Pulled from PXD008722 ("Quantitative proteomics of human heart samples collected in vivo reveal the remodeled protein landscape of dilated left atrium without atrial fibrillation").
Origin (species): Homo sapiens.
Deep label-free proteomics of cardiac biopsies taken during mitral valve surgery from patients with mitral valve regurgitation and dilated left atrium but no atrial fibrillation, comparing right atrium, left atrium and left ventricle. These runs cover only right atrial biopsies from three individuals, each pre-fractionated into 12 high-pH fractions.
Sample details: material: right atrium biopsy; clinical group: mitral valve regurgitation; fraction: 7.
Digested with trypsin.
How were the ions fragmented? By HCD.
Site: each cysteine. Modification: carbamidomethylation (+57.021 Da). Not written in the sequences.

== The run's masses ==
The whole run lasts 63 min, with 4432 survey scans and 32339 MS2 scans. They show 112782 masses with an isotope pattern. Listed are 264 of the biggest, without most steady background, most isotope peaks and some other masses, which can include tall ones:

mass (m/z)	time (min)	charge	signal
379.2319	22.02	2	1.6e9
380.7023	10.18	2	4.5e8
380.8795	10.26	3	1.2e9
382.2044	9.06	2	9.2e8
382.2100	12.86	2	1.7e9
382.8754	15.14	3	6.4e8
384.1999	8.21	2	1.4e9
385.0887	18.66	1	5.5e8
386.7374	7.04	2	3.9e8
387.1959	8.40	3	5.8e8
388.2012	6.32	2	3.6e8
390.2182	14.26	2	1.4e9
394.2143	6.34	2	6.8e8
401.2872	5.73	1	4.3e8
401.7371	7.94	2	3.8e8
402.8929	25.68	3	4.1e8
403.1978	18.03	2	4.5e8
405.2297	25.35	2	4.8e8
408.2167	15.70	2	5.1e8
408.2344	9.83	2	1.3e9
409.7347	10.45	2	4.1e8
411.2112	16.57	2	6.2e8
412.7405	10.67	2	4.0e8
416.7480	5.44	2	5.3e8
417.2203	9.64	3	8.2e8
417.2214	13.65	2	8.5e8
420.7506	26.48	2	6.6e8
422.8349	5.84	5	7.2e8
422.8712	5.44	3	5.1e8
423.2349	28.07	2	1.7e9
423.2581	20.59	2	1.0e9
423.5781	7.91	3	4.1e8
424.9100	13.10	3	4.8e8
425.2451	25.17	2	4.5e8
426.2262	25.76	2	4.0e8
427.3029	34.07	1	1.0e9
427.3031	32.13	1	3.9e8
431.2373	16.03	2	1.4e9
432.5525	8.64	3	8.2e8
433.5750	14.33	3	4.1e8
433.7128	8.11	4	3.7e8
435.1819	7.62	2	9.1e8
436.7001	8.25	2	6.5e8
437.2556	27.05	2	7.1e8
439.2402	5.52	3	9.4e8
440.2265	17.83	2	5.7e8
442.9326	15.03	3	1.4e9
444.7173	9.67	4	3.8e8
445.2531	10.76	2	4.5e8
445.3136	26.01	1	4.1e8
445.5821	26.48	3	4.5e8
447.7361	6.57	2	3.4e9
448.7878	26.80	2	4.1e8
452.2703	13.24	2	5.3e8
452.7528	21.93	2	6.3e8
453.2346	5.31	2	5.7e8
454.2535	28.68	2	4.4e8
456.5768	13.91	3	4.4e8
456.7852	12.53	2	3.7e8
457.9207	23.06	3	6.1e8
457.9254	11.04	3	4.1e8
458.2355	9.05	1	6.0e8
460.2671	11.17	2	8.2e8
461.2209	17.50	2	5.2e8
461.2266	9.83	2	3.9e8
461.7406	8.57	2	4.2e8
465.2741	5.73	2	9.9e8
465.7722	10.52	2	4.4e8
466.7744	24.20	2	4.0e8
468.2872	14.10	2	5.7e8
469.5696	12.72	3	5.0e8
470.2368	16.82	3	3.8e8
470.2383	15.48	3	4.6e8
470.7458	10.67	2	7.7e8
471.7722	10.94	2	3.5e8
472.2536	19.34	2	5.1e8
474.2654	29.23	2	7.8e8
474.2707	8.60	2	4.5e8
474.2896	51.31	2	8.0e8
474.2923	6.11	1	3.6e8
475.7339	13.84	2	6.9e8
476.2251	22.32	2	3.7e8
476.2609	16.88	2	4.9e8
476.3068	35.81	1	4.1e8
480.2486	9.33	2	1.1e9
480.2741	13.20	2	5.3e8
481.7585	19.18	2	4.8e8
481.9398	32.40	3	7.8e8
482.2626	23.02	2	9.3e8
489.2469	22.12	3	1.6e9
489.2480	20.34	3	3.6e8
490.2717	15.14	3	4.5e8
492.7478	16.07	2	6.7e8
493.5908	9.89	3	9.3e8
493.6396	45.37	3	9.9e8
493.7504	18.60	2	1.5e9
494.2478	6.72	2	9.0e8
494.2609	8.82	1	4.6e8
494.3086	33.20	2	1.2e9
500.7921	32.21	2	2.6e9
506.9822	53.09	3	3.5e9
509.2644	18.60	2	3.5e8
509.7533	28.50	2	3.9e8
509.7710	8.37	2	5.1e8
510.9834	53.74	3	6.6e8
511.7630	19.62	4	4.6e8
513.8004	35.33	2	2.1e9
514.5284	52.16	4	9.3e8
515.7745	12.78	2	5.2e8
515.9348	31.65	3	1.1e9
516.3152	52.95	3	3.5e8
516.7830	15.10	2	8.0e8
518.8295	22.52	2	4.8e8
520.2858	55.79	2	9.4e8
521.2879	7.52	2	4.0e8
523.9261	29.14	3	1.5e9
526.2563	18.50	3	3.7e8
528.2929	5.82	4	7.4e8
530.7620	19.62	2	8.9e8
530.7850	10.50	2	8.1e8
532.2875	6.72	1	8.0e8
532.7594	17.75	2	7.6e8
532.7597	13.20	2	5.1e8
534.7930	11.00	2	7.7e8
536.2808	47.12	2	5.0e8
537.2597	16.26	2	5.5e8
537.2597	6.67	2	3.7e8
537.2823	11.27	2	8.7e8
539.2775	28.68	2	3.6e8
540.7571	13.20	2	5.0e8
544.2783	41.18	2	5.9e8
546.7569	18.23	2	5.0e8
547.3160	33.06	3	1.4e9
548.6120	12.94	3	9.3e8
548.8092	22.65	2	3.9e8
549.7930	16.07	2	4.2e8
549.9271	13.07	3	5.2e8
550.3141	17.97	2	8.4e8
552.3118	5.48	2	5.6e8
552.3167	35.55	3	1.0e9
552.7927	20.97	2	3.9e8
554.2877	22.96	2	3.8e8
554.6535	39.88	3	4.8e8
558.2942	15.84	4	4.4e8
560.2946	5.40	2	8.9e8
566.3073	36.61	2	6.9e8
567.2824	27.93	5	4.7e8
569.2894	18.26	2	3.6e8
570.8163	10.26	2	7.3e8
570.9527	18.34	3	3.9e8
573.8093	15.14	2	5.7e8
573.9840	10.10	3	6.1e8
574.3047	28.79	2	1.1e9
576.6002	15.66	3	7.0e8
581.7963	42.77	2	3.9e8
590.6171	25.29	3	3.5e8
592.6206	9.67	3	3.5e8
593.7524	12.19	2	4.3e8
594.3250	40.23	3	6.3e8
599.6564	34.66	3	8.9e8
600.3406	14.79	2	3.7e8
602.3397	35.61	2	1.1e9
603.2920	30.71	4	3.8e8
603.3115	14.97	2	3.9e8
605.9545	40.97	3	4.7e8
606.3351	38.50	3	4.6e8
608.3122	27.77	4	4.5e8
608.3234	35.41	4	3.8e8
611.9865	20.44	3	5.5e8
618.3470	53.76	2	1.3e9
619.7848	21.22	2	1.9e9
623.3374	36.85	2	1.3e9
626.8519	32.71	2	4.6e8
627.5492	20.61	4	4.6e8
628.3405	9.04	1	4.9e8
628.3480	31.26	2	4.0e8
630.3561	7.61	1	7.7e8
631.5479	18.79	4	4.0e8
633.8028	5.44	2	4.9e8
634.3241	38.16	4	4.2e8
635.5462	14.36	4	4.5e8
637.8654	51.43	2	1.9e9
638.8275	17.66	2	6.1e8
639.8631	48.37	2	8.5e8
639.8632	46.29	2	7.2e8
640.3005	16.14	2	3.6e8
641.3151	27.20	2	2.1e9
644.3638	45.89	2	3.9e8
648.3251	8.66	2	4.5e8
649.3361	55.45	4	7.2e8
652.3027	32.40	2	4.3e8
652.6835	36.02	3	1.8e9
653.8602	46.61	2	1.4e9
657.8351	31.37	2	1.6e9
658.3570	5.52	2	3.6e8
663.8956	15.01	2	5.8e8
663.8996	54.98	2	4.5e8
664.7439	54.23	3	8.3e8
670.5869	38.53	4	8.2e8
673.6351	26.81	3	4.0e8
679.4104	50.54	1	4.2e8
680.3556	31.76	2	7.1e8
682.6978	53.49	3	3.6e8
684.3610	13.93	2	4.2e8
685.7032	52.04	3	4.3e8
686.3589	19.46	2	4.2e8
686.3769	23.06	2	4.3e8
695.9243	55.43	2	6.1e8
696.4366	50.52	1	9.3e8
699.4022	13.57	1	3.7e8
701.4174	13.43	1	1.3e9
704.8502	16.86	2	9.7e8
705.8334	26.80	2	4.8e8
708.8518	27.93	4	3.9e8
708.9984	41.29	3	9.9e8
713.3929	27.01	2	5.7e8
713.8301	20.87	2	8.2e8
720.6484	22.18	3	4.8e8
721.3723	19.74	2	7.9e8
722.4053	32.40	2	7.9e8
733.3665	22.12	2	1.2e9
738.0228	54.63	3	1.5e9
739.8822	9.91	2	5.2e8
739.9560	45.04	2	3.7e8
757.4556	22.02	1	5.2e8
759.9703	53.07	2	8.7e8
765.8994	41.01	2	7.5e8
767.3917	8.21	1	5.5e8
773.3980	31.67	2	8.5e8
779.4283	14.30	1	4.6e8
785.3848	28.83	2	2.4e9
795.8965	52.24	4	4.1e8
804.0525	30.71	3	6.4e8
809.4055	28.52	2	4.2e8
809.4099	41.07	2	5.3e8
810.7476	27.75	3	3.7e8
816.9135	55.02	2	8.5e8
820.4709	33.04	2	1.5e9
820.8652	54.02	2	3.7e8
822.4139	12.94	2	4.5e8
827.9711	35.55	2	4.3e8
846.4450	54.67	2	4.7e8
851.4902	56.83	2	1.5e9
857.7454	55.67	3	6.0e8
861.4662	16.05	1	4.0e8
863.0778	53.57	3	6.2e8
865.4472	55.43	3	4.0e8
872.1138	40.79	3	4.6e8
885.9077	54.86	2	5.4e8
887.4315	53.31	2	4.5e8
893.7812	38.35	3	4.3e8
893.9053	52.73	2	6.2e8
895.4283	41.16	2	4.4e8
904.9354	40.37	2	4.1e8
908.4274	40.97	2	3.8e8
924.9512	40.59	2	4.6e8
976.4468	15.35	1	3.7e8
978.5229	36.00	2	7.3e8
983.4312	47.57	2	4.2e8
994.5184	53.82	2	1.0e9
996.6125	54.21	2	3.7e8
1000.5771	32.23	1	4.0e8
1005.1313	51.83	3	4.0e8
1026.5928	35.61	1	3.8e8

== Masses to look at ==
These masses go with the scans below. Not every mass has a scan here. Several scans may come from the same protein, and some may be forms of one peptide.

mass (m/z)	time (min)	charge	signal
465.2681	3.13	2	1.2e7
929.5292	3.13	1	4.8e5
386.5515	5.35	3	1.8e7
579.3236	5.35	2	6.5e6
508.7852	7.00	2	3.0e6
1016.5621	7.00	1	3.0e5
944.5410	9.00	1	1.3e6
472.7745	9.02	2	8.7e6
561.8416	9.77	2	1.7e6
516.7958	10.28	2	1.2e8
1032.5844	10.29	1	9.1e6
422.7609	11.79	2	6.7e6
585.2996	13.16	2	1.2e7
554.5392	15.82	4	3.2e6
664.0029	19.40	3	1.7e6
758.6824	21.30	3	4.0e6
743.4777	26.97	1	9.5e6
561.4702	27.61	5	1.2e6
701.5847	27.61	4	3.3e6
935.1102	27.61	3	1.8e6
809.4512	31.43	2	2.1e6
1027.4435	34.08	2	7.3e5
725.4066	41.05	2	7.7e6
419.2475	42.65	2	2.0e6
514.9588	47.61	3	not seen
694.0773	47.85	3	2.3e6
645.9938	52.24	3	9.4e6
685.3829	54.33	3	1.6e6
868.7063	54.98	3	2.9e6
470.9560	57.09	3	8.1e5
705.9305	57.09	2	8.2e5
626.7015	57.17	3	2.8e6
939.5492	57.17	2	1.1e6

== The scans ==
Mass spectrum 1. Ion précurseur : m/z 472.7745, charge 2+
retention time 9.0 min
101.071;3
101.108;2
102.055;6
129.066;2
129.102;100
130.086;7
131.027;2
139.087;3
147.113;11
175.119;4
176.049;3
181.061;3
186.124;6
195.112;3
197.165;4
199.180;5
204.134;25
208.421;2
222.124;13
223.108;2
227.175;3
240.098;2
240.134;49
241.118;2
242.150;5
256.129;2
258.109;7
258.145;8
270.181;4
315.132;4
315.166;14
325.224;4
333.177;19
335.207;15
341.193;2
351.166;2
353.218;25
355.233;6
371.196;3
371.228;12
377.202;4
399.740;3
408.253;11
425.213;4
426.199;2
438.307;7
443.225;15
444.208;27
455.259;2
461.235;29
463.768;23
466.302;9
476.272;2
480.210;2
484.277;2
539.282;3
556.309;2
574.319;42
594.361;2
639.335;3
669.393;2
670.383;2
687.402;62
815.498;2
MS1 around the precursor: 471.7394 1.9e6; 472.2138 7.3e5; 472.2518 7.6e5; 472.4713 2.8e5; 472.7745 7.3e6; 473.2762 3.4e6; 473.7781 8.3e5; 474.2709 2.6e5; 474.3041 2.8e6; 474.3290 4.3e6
Call: EKLIQEGK 0.99
From: Bifunctional glutamate/proline--tRNA ligase (EPRS1, P07814) (or a close relative)
Marked peaks:
Imm-Q 101.071
Imm-K 101.108
a1 102.055
y1-H2O 129.102
y1-NH3 130.086
y1 147.113
y2-H2O 186.124
int(LI-CO) 199.180
y2 204.134
int(LI) 227.175
int(QE-H2O) 240.098
b2-H2O 240.134
b2-NH3 241.118
int(IQ) 242.150
int(QE) 258.109
b2 258.145
int(QEG) 315.132
y3-H2O 315.166
y3 333.177
b3-H2O 353.218
int(LIQ) 355.233
b3 371.228
y7-NH3++ 399.740
y7++ 408.253
y4-H2O 443.225
y4-NH3 444.208
y4 461.235
p-H2O++ 463.768
b4-H2O 466.302
int(LIQE) 484.277
y5-H2O 556.309
y5 574.319
b5-H2O 594.361
y6-H2O 669.393
y6-NH3 670.383
y6 687.402
y7 815.498

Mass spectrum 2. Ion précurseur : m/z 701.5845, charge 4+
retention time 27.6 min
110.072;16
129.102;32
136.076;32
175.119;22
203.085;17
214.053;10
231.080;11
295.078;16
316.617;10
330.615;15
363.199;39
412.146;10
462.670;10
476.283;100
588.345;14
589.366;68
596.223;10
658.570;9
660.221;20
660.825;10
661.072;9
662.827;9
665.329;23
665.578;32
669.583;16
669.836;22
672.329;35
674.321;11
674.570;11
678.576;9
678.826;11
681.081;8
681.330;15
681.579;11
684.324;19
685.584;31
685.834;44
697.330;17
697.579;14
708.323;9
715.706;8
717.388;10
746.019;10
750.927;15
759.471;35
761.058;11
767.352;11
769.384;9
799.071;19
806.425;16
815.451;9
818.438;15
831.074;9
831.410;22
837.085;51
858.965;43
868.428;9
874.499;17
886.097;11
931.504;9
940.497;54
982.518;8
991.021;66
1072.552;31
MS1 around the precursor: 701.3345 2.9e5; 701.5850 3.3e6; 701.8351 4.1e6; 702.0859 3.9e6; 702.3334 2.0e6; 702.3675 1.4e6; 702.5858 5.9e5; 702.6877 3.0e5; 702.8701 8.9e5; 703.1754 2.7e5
Call: M(+15.99)M(+15.99)NGGHYTYSENRVEKDGLILTSR 0.99
From: Parkinson disease protein 7 (PARK7, Q99497)
Marked peaks:
Imm-H 110.072
Imm-Y 136.076
y1 175.119
b2-CH4SO 231.080
b2 295.078
b6++ 330.615
y3 363.199
b7++ 412.146
b8++ 462.670
y4 476.283
y5 589.366
b6-CH4SO 596.223
b6 660.221
p-CH4SO++++ 685.584
p-CH4SO++++ 13C 685.834
p-NH3++++ 697.330
p-NH3++++ 13C 697.579
y13++ 750.927
y7 759.471
y19+++ 761.058
y21+++ 799.071
y14++ 815.451
y22+++ 837.085
y15++ 858.965
y8 874.499
y23+++ 886.097
y16++ 940.497
y17++ 991.021
y18++ 1072.552

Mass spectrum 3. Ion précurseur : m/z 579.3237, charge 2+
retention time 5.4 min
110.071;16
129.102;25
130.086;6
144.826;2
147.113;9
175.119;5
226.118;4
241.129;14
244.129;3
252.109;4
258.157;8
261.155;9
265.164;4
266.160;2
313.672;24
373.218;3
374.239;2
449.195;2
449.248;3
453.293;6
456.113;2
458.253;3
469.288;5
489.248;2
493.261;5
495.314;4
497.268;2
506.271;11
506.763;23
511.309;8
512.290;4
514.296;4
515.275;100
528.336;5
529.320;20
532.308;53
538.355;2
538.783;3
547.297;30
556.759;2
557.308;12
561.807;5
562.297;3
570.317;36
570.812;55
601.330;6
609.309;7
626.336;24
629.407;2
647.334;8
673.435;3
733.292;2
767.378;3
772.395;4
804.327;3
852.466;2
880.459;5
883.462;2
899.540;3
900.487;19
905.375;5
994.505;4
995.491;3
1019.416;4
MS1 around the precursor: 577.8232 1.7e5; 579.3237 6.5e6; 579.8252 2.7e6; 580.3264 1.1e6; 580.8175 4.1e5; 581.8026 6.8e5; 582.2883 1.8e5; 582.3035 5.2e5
Call: TRPRN(+0.98)GTLNK 0.99
From: Scaffold protein ILK (ILK, Q13418)
Marked peaks:
y1-H2O 129.102
y1-NH3 130.086
y1 147.113
b2-NH3 241.129
y2-NH3 244.129
b2 258.157
y2 261.155
b5++ 313.672
y3 374.239
b8++ 449.248
b9-H2O++ 497.268
b9++ 506.271
b4 511.309
y5-H2O 514.296
y5 532.308
p-H2O++ 570.317
p-NH3++ 570.812
b5-NH3 609.309
b5 626.336
y6 647.334
b7-NH3 767.378
b8-NH3 880.459
y8-NH3 883.462
y8 900.487
b9-NH3 994.505

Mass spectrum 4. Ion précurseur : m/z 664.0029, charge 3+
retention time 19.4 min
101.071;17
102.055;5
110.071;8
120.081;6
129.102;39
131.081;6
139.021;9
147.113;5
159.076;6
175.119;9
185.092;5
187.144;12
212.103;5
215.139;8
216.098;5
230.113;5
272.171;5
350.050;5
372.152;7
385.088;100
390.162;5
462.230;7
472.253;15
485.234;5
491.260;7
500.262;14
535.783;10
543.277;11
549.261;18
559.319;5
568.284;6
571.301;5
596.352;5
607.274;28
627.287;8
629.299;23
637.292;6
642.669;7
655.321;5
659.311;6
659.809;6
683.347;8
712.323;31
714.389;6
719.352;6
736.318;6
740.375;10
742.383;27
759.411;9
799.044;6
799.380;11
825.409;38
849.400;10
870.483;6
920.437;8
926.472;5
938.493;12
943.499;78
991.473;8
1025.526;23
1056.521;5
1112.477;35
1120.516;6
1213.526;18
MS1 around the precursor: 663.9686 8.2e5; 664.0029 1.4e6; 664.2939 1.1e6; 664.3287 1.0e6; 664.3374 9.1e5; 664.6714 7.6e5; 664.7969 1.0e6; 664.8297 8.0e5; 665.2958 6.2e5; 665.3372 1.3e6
Call: GRTGQELKEAALEPSM(+15.99)EK 0.99
From: Growth hormone-inducible transmembrane protein (GHITM, Q9H3K2)
Marked peaks:
Imm-Q 101.071
Imm-E 102.055
y1-H2O 129.102
y1 147.113
b9-H2O++ 491.260
b5 500.262
b10++ 535.783
y5-CH4SO 543.277
b11++ 571.301
y5 607.274
b6 629.299
p-CH4SO+++ 642.669
a7 714.389
y6 736.318
b7 742.383
y7 849.400
b8 870.483
y8 920.437
y9 991.473
y10-CH4SO 1056.521
y10 1120.516

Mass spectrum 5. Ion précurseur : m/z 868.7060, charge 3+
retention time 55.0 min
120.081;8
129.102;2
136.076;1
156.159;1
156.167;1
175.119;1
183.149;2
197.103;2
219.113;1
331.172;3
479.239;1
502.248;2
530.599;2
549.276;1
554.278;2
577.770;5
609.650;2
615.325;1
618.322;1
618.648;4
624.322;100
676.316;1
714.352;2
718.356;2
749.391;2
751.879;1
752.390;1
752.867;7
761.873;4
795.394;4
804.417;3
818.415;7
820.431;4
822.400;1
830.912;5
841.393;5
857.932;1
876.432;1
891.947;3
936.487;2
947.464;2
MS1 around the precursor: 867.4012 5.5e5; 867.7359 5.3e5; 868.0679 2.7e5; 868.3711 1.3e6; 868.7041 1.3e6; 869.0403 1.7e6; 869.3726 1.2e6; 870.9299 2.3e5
Call: no reliable match

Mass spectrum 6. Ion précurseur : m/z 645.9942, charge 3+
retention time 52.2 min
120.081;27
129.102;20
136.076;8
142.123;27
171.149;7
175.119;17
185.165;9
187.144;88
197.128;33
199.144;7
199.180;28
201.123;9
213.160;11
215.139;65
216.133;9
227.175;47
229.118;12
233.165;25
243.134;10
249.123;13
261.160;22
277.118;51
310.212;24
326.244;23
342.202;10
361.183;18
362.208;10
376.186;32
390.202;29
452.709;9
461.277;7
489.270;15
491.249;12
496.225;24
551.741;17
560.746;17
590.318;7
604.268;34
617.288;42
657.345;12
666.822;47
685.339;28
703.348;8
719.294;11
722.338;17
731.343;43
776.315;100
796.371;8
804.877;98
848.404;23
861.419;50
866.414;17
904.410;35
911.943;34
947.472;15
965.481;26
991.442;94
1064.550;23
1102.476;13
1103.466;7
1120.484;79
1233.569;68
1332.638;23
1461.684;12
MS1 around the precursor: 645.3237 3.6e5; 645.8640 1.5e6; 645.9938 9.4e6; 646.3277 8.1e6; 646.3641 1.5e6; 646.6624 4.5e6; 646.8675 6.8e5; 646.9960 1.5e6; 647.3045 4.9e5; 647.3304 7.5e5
Call: ITIFEVLESKGDNEGER 0.99
From: Bone morphogenetic protein 10 (BMP10, O95393)
Marked peaks:
Imm-F 120.081
y1 175.119
int(VL-CO) 185.165
a2 187.144
b2-H2O 197.128
int(EV-CO) 201.123
int(VL) 213.160
b2 215.139
int(SK) 216.133
int(EV) 229.118
int(IF-CO) 233.165
int(LE) 243.134
int(FE-CO) 249.123
int(IF) 261.160
int(FE) 277.118
b3-H2O 310.212
int(EVL) 342.202
y3 361.183
int(TIF) 362.208
int(FEV) 376.186
int(IFE) 390.202
y8++ 452.709
int(IFEV) 489.270
int(TIFE) 491.249
y9++ 496.225
y10-H2O++ 551.741
y10++ 560.746
y5 604.268
y11++ 617.288
y12++ 666.822
y6 719.294
y13-H2O++ 722.338
y13++ 731.343
y7 776.315
y14-NH3++ 796.371
y14++ 804.877
y15++ 861.419
y8 904.410
y16++ 911.943
y9 991.442
y10-H2O 1102.476
y10-NH3 1103.466
y10 1120.484
y11 1233.569
y12 1332.638
y13 1461.684

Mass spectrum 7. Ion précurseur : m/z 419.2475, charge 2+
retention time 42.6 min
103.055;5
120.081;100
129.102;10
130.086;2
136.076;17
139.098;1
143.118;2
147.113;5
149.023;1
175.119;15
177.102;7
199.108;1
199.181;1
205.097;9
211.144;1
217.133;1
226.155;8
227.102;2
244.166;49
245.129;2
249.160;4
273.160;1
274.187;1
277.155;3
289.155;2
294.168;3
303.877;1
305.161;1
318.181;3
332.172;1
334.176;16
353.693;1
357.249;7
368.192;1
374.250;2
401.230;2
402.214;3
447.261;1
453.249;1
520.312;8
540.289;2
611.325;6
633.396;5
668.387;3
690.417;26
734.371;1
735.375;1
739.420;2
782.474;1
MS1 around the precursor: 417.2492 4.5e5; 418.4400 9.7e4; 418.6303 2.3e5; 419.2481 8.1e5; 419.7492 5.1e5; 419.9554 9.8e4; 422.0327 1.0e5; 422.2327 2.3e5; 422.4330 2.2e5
Call: FGLYLPK 0.99
From: Electrogenic aspartate/glutamate antiporter SLC25A12, mitochondrial (SLC25A12, O75746)
Marked peaks:
Imm-F 120.081
y1-H2O 129.102
y1-NH3 130.086
Imm-Y 136.076
y1 147.113
a2 177.102
b2 205.097
int(LP) 211.144
y2-H2O 226.155
y2 244.166
int(LY-CO) 249.160
int(LY) 277.155
b3 318.181
int(GLY) 334.176
y3 357.249
int(GLYL) 447.261
y4 520.312
y5 633.396
y6 690.417

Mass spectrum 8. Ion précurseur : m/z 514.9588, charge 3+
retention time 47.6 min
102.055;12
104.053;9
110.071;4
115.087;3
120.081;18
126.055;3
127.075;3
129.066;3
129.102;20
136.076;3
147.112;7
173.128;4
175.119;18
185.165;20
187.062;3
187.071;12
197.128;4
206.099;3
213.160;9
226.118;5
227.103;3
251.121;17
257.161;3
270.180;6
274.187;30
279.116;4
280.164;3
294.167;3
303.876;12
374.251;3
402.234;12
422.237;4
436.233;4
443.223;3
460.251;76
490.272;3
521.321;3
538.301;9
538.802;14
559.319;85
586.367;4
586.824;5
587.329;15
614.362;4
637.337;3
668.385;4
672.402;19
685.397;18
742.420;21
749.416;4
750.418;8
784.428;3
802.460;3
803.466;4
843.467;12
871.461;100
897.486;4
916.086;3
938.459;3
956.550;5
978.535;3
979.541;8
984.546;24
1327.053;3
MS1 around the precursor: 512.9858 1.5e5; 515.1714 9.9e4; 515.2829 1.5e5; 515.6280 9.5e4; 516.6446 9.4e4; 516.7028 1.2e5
Call: SSLRGLAGEIVGEVR 0.99
From: Regulator of microtubule dynamics protein 3 (RMDN3, Q96TC7)
Marked peaks:
Imm-E 102.055
int(AG) 129.066
y1 175.119
int(IV-CO) 185.165
int(GE) 187.071
int(IV) 213.160
y2-NH3 257.161
int(IVG) 270.180
y2 274.187
y5++ 280.164
b9++ 436.233
y4-NH3 443.223
y4 460.251
y5 559.319
a6 586.367
b6 614.362
y6 672.402
b7 685.397
b8 742.420
a9 843.467
b9 871.461
a10 956.550
b10 984.546

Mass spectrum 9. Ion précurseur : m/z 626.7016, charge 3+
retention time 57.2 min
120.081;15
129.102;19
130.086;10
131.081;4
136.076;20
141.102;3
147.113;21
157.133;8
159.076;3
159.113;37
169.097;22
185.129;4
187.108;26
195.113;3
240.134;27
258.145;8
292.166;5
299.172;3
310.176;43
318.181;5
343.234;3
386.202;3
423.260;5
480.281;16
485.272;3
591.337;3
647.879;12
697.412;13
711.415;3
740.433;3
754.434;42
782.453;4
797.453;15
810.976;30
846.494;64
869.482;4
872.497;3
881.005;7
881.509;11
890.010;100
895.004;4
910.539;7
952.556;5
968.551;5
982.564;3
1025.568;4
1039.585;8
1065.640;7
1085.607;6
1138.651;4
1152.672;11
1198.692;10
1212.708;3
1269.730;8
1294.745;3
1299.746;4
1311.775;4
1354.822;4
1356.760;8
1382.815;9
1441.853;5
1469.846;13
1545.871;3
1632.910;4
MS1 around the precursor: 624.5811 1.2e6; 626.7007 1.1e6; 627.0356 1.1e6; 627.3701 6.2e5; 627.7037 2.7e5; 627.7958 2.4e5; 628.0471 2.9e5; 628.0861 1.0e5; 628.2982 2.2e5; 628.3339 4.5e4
Call: VSALNVLRDLGIFGLYK 0.99
From: Electrogenic aspartate/glutamate antiporter SLC25A12, mitochondrial (SLC25A12, O75746)
Marked peaks:
Imm-F 120.081
y1-H2O 129.102
y1-NH3 130.086
int(SA-CO) 131.081
Imm-Y 136.076
y1 147.113
int(AL-CO) 157.133
int(SA) 159.076
a2 159.113
b2-H2O 169.097
int(AL) 185.129
b2 187.108
b3-H2O 240.134
b3 258.145
y2-H2O 292.166
int(ALN) 299.172
y2 310.176
int(GIF) 318.181
int(SALN) 386.202
y3 423.260
y4 480.281
b5 485.272
y10++ 591.337
y11++ 647.879
y6 740.433
y13++ 754.434
y7 797.453
y14++ 810.976
y15++ 846.494
y16-H2O++ 881.005
y16-H2O++ 13C 881.509
y16++ 890.010
y8 910.539
b9 968.551
y9 1025.568
b11 1138.651
y11 1294.745

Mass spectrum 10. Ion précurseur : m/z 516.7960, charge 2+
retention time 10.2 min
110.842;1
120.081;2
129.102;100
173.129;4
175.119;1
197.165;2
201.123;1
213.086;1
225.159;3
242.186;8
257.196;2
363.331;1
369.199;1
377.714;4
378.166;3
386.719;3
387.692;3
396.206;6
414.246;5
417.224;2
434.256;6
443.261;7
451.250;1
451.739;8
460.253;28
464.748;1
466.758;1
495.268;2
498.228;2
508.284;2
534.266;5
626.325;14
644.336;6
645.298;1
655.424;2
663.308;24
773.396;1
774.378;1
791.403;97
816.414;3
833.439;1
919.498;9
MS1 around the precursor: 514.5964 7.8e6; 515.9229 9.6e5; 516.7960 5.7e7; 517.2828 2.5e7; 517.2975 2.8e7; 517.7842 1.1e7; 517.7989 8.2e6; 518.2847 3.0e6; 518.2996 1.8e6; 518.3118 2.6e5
Call: LKKERPDF 0.99
From: Cytochrome c oxidase subunit NDUFA4 (NDUFA4, O00483)
Marked peaks:
Imm-F 120.081
int(PD) 213.086
b2-NH3 225.159
b2 242.186
int(KK) 257.196
y3 378.166
y6-NH3++ 387.692
y6++ 396.206
int(KER) 414.246
b7++ 434.256
y7-H2O++ 451.250
y7-NH3++ 451.739
y7++ 460.253
int(ERPD) 498.228
p-NH3++ 508.284
y4 534.266
y5-H2O 645.298
b5 655.424
y5 663.308
y6-H2O 773.396
y6-NH3 774.378
y6 791.403
y7 919.498

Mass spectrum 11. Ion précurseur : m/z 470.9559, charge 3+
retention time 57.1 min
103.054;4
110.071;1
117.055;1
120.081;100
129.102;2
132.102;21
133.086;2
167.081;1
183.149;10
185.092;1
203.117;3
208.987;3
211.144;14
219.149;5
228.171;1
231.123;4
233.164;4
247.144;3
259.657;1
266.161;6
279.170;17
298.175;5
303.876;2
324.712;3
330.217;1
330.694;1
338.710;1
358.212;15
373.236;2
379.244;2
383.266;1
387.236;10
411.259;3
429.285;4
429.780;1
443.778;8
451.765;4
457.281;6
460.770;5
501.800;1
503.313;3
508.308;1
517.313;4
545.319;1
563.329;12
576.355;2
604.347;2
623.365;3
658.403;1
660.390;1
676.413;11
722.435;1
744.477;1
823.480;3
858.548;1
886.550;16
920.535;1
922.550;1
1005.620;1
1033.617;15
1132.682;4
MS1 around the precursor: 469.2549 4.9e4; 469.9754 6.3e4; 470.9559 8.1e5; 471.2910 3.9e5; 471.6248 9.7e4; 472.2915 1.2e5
Call: KHPSLIPLFVFI 0.99
From: Cytochrome c oxidase subunit NDUFA4 (NDUFA4, O00483)
Marked peaks:
Imm-H 110.071
Imm-F 120.081
y1 132.102
int(PS-H2O) 167.081
int(IP-CO) 183.149
int(PS) 185.092
int(IP) 211.144
int(FV-CO) 219.149
int(FV) 247.144
b2 266.161
y2 279.170
int(PSL) 298.175
b6++ 338.710
int(PLF) 358.212
b7++ 387.236
int(PSLI) 411.259
b8++ 443.778
int(PLFV) 457.281
b9-H2O++ 508.308
b9++ 517.313
b5-H2O 545.319
b5 563.329
int(PLFVF) 604.347
b6-H2O 658.403
b6 676.413
b8 886.550
a9 1005.620
b9 1033.617
b10 1132.682

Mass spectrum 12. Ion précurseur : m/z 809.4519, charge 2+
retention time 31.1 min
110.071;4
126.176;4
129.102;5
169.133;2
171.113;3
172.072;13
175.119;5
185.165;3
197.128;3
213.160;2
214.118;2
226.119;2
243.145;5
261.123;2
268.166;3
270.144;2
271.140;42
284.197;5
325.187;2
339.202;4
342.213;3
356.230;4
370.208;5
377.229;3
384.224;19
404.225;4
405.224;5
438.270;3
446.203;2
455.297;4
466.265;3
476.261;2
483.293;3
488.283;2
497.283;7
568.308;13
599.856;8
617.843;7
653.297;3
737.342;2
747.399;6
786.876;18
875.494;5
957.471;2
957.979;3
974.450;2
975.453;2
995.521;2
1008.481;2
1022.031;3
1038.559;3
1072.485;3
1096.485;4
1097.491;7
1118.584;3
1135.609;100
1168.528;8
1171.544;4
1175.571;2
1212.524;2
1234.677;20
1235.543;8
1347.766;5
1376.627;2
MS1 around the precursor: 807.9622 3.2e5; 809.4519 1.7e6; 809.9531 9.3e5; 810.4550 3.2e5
Call: GNVIVPYKTIEGTAR 0.99
From: Sodium/calcium exchanger 1 (SLC8A1, P32418)
Marked peaks:
int(VP-CO) 169.133
b2 172.072
y1 175.119
int(VI-CO) 185.165
int(VP) 197.128
int(VI) 213.160
int(NV) 214.118
a3 243.145
int(PY) 261.123
b3 271.140
a4 356.230
b4 384.224
y4 404.225
a5 455.297
b5-NH3 466.265
b5 483.293
int(VPYK) 488.283
y10++ 568.308
y11++ 617.843
y7 747.399
y8 875.494
y9 1038.559
y10-NH3 1118.584
y10 1135.609
y11 1234.677
y12 1347.766

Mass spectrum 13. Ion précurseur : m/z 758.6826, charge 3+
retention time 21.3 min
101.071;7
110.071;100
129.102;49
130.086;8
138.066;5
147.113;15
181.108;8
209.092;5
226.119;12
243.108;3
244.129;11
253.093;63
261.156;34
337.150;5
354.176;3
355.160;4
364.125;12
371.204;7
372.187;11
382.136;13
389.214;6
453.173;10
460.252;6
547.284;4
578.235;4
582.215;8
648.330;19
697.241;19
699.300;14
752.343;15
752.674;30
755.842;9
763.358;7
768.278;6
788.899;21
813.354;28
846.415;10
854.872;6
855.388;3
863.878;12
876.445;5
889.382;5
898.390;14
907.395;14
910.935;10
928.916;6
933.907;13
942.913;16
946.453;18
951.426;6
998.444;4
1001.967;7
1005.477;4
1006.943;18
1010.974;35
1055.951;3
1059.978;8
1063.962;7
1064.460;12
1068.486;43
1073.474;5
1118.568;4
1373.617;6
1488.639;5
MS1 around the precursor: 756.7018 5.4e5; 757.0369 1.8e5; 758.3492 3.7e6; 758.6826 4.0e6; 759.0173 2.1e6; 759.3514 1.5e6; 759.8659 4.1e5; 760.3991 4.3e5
Call: HDEAEDASSGRLEIDTSAQNK isolated at M+1 0.99
From: Bone morphogenetic protein 10 (BMP10, O95393)
Marked peaks:
Imm-Q 101.071
Imm-H 110.071
y1-H2O 129.102
y1-NH3 130.086
y1 147.113
int(QN) 243.108
y2-NH3 244.129
b2 253.093
y2 261.156
b3-H2O 364.125
y3-H2O 371.204
y3-NH3 372.187
b3 382.136
y3 389.214
b4 453.173
y4 460.252
y5 547.284
b11++ 578.235
b5 582.215
y6 648.330
b6 697.241
b13++ 699.300
p-H2O+++ 752.343
p-NH3+++ 752.674
b14++ 755.842
y7 763.358
b7 768.278
y15++ 788.899
b15++ 813.354
y16++ 846.415
b16-H2O++ 854.872
b16++ 863.878
y8 876.445
b17-H2O++ 898.390
b17++ 907.395
y17++ 910.935
b18-H2O++ 933.907
b18++ 942.913
y18++ 946.453
y19-H2O++ 1001.967
y9 1005.477
b19++ 1006.943
y19++ 1010.974
y20-NH3++ 1059.978
b20++ 1063.962
b20++ 13C 1064.460
y20++ 1068.486
y10 1118.568

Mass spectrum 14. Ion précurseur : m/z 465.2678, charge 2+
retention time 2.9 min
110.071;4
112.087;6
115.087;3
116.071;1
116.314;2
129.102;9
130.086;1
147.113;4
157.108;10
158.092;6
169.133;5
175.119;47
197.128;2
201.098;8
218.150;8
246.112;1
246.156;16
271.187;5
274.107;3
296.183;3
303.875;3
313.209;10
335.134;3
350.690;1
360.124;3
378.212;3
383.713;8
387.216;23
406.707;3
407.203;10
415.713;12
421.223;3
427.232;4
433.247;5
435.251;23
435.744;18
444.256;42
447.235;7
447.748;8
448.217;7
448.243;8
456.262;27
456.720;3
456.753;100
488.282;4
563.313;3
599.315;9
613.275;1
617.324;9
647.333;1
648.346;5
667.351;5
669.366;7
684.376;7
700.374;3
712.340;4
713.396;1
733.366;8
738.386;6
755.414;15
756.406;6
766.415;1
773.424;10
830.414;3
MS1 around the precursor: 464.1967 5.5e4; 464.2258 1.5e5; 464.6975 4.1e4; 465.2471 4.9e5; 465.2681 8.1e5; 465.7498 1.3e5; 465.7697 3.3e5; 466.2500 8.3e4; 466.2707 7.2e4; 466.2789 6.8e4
Call: RRELEAR 0.95
From: Hepatoma-derived growth factor-related protein 2 (HDGFL2, Q7Z4V5)
Marked peaks:
Imm-R-NH3 112.087
y1-H2O 157.108
y1-NH3 158.092
y1 175.119
y2 246.156
b2-NH3 296.183
b2 313.209
b6++ 378.212
y6++ 387.216
p-H2O++ 456.262
p-NH3++ 456.753
y4 488.282
y5-H2O 599.315
y5 617.324
b5-NH3 667.351
b5 684.376
b6-NH3 738.386
b6 755.414
y6-NH3 756.406
y6 773.424

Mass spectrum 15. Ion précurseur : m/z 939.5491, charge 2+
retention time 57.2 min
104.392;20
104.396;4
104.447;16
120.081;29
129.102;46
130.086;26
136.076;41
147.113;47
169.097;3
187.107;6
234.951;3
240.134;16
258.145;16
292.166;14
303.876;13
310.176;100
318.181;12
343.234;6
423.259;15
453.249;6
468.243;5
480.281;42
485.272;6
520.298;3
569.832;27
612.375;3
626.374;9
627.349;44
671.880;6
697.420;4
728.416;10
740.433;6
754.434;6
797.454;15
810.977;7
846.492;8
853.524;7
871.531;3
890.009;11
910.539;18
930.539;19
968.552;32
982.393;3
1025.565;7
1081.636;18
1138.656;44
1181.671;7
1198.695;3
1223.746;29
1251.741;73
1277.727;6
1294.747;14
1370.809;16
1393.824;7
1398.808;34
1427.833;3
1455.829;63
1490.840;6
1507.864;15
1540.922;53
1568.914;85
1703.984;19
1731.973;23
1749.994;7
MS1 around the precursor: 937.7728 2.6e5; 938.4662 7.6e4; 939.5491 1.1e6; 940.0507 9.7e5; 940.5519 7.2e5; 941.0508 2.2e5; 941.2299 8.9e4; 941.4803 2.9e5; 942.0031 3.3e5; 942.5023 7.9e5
Same neutral mass as scan 9, in a different charge state and at about the same time. Recurring here: that scan's y7, y8, y9, y11, y13++, y14++, y15++ and y16++.
Call: VSALNVLRDLGIFGLYK 0.99
From: Electrogenic aspartate/glutamate antiporter SLC25A12, mitochondrial (SLC25A12, O75746)
Marked peaks:
Imm-F 120.081
y1-H2O 129.102
y1-NH3 130.086
Imm-Y 136.076
y1 147.113
b2-H2O 169.097
b2 187.107
b3-H2O 240.134
b3 258.145
y2-H2O 292.166
y2 310.176
int(GIF) 318.181
y3 423.259
b5-NH3 468.243
y4 480.281
b5 485.272
b11++ 569.832
b12++ 626.374
y5 627.349
b7 697.420
b14++ 728.416
y6 740.433
y13++ 754.434
y7 797.454
y14++ 810.977
y15++ 846.492
b8 853.524
y16++ 890.009
y8 910.539
p-H2O++ 930.539
b9 968.552
y9 1025.565
b10 1081.636
b11 1138.656
y10 1181.671
a12 1223.746
b12 1251.741
y11-NH3 1277.727
y11 1294.747
a13 1370.809
y12 1393.824
b13 1398.808
a14 1427.833
b14 1455.829
y13-NH3 1490.840
y13 1507.864
a15 1540.922
b15 1568.914
a16 1703.984
b16 1731.973

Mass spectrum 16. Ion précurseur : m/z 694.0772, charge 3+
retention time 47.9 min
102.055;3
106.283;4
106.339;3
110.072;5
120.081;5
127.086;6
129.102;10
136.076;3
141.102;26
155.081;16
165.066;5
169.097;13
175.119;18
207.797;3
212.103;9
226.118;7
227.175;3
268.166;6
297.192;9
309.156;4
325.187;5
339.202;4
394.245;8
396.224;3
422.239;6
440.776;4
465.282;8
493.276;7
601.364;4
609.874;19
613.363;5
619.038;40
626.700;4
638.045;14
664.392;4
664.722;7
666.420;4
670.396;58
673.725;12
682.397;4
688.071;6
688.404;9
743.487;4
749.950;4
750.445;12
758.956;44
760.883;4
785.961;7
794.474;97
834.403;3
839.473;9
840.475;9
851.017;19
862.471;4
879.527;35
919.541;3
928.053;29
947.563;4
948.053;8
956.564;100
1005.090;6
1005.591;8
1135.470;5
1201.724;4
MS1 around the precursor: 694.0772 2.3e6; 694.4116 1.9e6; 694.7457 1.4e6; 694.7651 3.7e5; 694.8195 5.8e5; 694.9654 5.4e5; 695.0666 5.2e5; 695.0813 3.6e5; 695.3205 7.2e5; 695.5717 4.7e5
Call: APGPGLAQGLPQLHSLVLRR 0.99
From: Leucine-rich repeat-containing protein 47 (LRRC47, Q8N1G4)
Marked peaks:
Imm-H 110.072
int(PG-CO) 127.086
a2 141.102
int(PG) 155.081
b2 169.097
y1 175.119
int(GPG) 212.103
b3 226.118
int(PGL) 268.166
int(PGPG) 309.156
int(GPGL) 325.187
int(LPQ) 339.202
int(QGLP) 396.224
int(PGPGL) 422.239
y7++ 440.776
a6 465.282
b6 493.276
y10-NH3++ 601.364
y10++ 609.874
y17+++ 619.038
y18+++ 638.045
y11++ 666.420
y19+++ 670.396
p-H2O+++ 688.071
p-NH3+++ 688.404
y6 743.487
y13-H2O++ 749.950
y13-NH3++ 750.445
y13++ 758.956
y14-NH3++ 785.961
y14++ 794.474
y15++ 851.017
b10 862.471
y16++ 879.527
y17-NH3++ 919.541
y17++ 928.053
y18-H2O++ 947.563
y18-NH3++ 948.053
y18++ 956.564
y19++ 1005.090
y19++ 13C 1005.591
y10-NH3 1201.724

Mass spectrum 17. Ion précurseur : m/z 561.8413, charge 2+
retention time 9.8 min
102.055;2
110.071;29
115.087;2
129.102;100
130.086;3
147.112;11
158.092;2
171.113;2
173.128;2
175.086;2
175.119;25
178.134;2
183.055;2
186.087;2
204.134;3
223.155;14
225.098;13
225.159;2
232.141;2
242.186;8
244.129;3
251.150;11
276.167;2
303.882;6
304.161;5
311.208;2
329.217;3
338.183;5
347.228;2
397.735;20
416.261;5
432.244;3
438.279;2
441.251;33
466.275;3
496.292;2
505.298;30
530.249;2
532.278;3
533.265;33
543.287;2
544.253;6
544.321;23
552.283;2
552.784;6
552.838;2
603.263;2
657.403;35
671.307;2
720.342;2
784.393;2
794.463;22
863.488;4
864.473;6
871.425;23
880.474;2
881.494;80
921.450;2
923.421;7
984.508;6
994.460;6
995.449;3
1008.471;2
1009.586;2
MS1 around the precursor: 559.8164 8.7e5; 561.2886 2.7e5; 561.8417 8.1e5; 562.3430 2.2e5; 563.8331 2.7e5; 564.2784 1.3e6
Call: IKSHIQQLR 0.99
From: UDP-glucose:glycoprotein glucosyltransferase 1 (UGGT1, Q9NYU2)
Marked peaks:
Imm-H 110.071
y1-NH3 158.092
y1 175.119
int(HI-CO) 223.155
int(SH) 225.098
b2-NH3 225.159
b2 242.186
int(HI) 251.150
b3-H2O 311.208
b3 329.217
int(SHI) 338.183
y6++ 397.735
y3 416.261
y7-H2O++ 432.244
a4 438.279
y7++ 441.251
b4 466.275
y8-H2O++ 496.292
y8++ 505.298
y4 544.321
p-H2O++ 552.838
y5 657.403
y6 794.463
y7-H2O 863.488
y7-NH3 864.473
y7 881.494
y8 1009.586

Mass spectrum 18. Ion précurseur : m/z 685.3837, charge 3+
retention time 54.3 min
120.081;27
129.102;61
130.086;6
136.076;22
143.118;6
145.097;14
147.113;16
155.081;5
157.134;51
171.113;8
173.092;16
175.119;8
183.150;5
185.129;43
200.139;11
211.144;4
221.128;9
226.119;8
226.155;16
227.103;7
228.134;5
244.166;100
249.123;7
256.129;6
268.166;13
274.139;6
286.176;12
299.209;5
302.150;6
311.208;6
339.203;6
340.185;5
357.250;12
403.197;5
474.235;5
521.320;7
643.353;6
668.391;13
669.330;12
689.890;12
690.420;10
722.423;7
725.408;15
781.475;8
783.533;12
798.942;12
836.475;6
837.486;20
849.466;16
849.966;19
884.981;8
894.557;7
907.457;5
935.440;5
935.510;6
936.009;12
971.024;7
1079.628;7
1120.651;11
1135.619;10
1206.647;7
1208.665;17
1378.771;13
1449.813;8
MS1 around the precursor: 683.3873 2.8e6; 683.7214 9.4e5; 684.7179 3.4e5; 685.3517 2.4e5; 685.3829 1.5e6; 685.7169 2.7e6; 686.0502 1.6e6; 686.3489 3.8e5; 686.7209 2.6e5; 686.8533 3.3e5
Compared with scan 7, the neutral mass is about 1216.65 Da heavier. Shared peaks include that scan's y1, y2, y3 and y6.
Call: LATATFAGIENKFGLYLPK 0.99
From: Electrogenic aspartate/glutamate antiporter SLC25A12, mitochondrial (SLC25A12, O75746)
Marked peaks:
Imm-F 120.081
y1-H2O 129.102
y1-NH3 130.086
Imm-Y 136.076
int(GI-CO) 143.118
int(AT-CO) 145.097
y1 147.113
int(AT-H2O) 155.081
a2 157.134
int(GI) 171.113
int(AT) 173.092
int(LP-CO) 183.150
b2 185.129
int(LP) 211.144
int(TF-CO) 221.128
y2-H2O 226.155
y2 244.166
int(TF) 249.123
int(TAT-H2O) 256.129
b3-H2O 268.166
int(TAT) 274.139
b3 286.176
b4-H2O 339.203
y3 357.250
y12++ 689.890
y6 690.420
y13++ 725.408
y14++ 798.942
y7 837.486
y15++ 849.466
y15++ 13C 849.966
y16++ 884.981
y17++ 935.510
y17++ 13C 936.009
y18++ 971.024
y9 1079.628
y10 1208.665
y12 1378.771
y13 1449.813

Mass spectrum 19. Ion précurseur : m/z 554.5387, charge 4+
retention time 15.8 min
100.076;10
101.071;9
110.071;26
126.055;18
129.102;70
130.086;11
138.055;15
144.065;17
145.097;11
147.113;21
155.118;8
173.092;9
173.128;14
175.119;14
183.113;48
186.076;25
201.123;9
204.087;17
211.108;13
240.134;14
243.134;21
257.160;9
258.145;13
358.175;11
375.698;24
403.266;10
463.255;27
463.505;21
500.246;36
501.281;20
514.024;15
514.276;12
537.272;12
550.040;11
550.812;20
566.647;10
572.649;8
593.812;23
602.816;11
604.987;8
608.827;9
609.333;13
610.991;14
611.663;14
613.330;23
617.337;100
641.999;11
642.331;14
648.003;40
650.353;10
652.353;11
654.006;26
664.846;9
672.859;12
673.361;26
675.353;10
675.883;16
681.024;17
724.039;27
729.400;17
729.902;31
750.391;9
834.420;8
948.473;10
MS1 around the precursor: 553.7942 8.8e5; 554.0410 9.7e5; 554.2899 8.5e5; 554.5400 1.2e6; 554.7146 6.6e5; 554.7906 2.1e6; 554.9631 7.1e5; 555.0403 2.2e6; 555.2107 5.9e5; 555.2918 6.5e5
Call: none found

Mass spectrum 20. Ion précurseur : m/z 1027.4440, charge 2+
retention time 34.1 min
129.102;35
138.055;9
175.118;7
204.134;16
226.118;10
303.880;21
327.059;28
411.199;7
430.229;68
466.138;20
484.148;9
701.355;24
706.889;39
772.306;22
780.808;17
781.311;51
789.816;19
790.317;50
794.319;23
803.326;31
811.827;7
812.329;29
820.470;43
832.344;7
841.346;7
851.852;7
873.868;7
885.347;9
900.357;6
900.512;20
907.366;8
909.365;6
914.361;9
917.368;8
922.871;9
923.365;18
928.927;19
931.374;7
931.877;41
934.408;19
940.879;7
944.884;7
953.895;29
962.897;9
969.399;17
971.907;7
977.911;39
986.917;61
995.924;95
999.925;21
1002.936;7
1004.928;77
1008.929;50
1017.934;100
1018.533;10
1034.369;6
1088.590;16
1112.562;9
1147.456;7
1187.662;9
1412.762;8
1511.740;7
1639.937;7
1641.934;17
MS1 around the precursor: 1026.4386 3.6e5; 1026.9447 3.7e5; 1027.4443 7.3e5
Call: no reliable match

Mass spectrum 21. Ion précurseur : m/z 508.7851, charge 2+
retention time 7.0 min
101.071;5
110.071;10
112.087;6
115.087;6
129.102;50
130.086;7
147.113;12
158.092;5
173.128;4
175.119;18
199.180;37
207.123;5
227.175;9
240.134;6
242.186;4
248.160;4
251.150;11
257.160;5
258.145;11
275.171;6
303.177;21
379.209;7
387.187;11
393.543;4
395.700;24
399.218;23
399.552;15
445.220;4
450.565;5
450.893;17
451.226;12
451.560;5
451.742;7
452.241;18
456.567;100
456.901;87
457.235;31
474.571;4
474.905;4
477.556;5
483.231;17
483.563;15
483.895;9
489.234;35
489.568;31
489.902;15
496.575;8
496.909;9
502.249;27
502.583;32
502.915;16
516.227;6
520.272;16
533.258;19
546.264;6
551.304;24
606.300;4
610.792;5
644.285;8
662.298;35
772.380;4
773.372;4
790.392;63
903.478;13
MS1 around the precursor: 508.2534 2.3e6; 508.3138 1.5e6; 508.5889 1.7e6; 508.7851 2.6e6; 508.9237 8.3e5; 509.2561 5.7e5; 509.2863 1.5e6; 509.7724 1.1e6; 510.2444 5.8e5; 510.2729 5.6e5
Call: LLKEEEQK 0.99
From: Dystrobrevin beta (DTNB, O60941)
Marked peaks:
Imm-Q 101.071
y1-H2O 129.102
y1-NH3 130.086
y1 147.113
a2 199.180
b2 227.175
y2-H2O 257.160
y2-NH3 258.145
y2 275.171
y3-NH3 387.187
y6++ 395.700
y7++ 452.241
y4-NH3 516.227
y4 533.258
y5-H2O 644.285
y5 662.298
y6-H2O 772.380
y6-NH3 773.372
y6 790.392
y7 903.478

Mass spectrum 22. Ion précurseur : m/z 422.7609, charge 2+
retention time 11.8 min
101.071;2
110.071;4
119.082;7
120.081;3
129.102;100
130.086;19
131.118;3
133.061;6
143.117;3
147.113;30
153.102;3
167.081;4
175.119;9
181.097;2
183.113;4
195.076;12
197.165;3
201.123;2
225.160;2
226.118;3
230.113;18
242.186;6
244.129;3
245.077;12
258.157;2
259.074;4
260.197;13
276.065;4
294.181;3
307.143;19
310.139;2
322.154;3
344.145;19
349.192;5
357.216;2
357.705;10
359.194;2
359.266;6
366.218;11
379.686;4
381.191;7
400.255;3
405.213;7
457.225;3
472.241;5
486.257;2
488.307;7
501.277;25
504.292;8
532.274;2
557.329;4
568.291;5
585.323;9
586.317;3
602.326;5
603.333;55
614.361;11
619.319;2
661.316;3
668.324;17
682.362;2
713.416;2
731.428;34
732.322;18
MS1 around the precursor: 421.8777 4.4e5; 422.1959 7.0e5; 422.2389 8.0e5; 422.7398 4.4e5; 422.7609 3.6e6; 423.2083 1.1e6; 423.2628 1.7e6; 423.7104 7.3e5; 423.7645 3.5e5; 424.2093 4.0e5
Call: LKDEVLK 0.99
From: Dynactin subunit 1 (DCTN1, Q14203) (or a close relative)
Marked peaks:
y1-H2O 129.102
y1-NH3 130.086
y1 147.113
b2-NH3 225.160
b2 242.186
y2 260.197
int(DEV) 344.145
b3 357.216
y6-NH3++ 357.705
y3 359.266
y6++ 366.218
int(KDEV) 472.241
b4 486.257
y4 488.307
a5 557.329
b5-NH3 568.291
b5 585.323
y5 603.333
y6-H2O 713.416
y6 731.428

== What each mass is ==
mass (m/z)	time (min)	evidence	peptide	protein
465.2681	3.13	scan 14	RRELEAR	HDGFL2
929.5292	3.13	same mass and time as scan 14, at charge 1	RRELEAR	HDGFL2
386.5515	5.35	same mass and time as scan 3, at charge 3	TRPRN(+0.98)GTLNK	ILK
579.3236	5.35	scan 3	TRPRN(+0.98)GTLNK	ILK
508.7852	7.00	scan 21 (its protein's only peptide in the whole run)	LLKEEEQK	DTNB (rests on one peptide)
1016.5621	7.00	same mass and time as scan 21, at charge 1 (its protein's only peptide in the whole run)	LLKEEEQK	DTNB (rests on one peptide)
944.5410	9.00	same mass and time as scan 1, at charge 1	EKLIQEGK	EPRS1 (or a close relative)
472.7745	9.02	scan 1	EKLIQEGK	EPRS1 (or a close relative)
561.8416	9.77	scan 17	IKSHIQQLR	UGGT1
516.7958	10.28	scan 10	LKKERPDF	NDUFA4
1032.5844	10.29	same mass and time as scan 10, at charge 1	LKKERPDF	NDUFA4
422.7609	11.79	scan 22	LKDEVLK	DCTN1 (or a close relative)
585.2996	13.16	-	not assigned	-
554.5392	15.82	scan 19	not assigned	-
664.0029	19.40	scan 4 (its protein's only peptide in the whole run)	GRTGQELKEAALEPSM(+15.99)EK	GHITM (rests on one peptide)
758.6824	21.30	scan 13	HDEAEDASSGRLEIDTSAQNK isolated at M+1	BMP10
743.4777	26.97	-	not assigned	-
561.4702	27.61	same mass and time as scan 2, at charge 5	M(+15.99)M(+15.99)NGGHYTYSENRVEKDGLILTSR	PARK7
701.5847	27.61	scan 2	M(+15.99)M(+15.99)NGGHYTYSENRVEKDGLILTSR	PARK7
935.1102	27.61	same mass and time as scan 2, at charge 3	M(+15.99)M(+15.99)NGGHYTYSENRVEKDGLILTSR	PARK7
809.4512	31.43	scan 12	GNVIVPYKTIEGTAR	SLC8A1
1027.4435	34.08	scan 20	not assigned	-
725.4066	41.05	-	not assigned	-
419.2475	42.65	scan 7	FGLYLPK	SLC25A12
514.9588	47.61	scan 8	SSLRGLAGEIVGEVR	RMDN3
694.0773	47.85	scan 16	APGPGLAQGLPQLHSLVLRR	LRRC47
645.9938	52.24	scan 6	ITIFEVLESKGDNEGER	BMP10
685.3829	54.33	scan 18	LATATFAGIENKFGLYLPK	SLC25A12
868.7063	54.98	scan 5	not assigned	-
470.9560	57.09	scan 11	KHPSLIPLFVFI	NDUFA4
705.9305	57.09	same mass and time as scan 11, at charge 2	KHPSLIPLFVFI	NDUFA4
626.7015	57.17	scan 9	VSALNVLRDLGIFGLYK	SLC25A12
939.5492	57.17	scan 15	VSALNVLRDLGIFGLYK	SLC25A12

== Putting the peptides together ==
- Scans 6 and 13: 2 peptides of Bone morphogenetic protein 10 (BMP10, O95393). These scans cover residues 165-181 and 228-248 of its 424 residues.
- Scans 7, 9, 15 and 18: 3 peptides of Electrogenic aspartate/glutamate antiporter SLC25A12, mitochondrial (SLC25A12, O75746). These scans cover residues 466-482 and 641-659 of its 678 residues.
- Scans 10 and 11: 2 peptides of Cytochrome c oxidase subunit NDUFA4 (NDUFA4, O00483). These scans cover residues 11-22 and 74-81 of its 81 residues.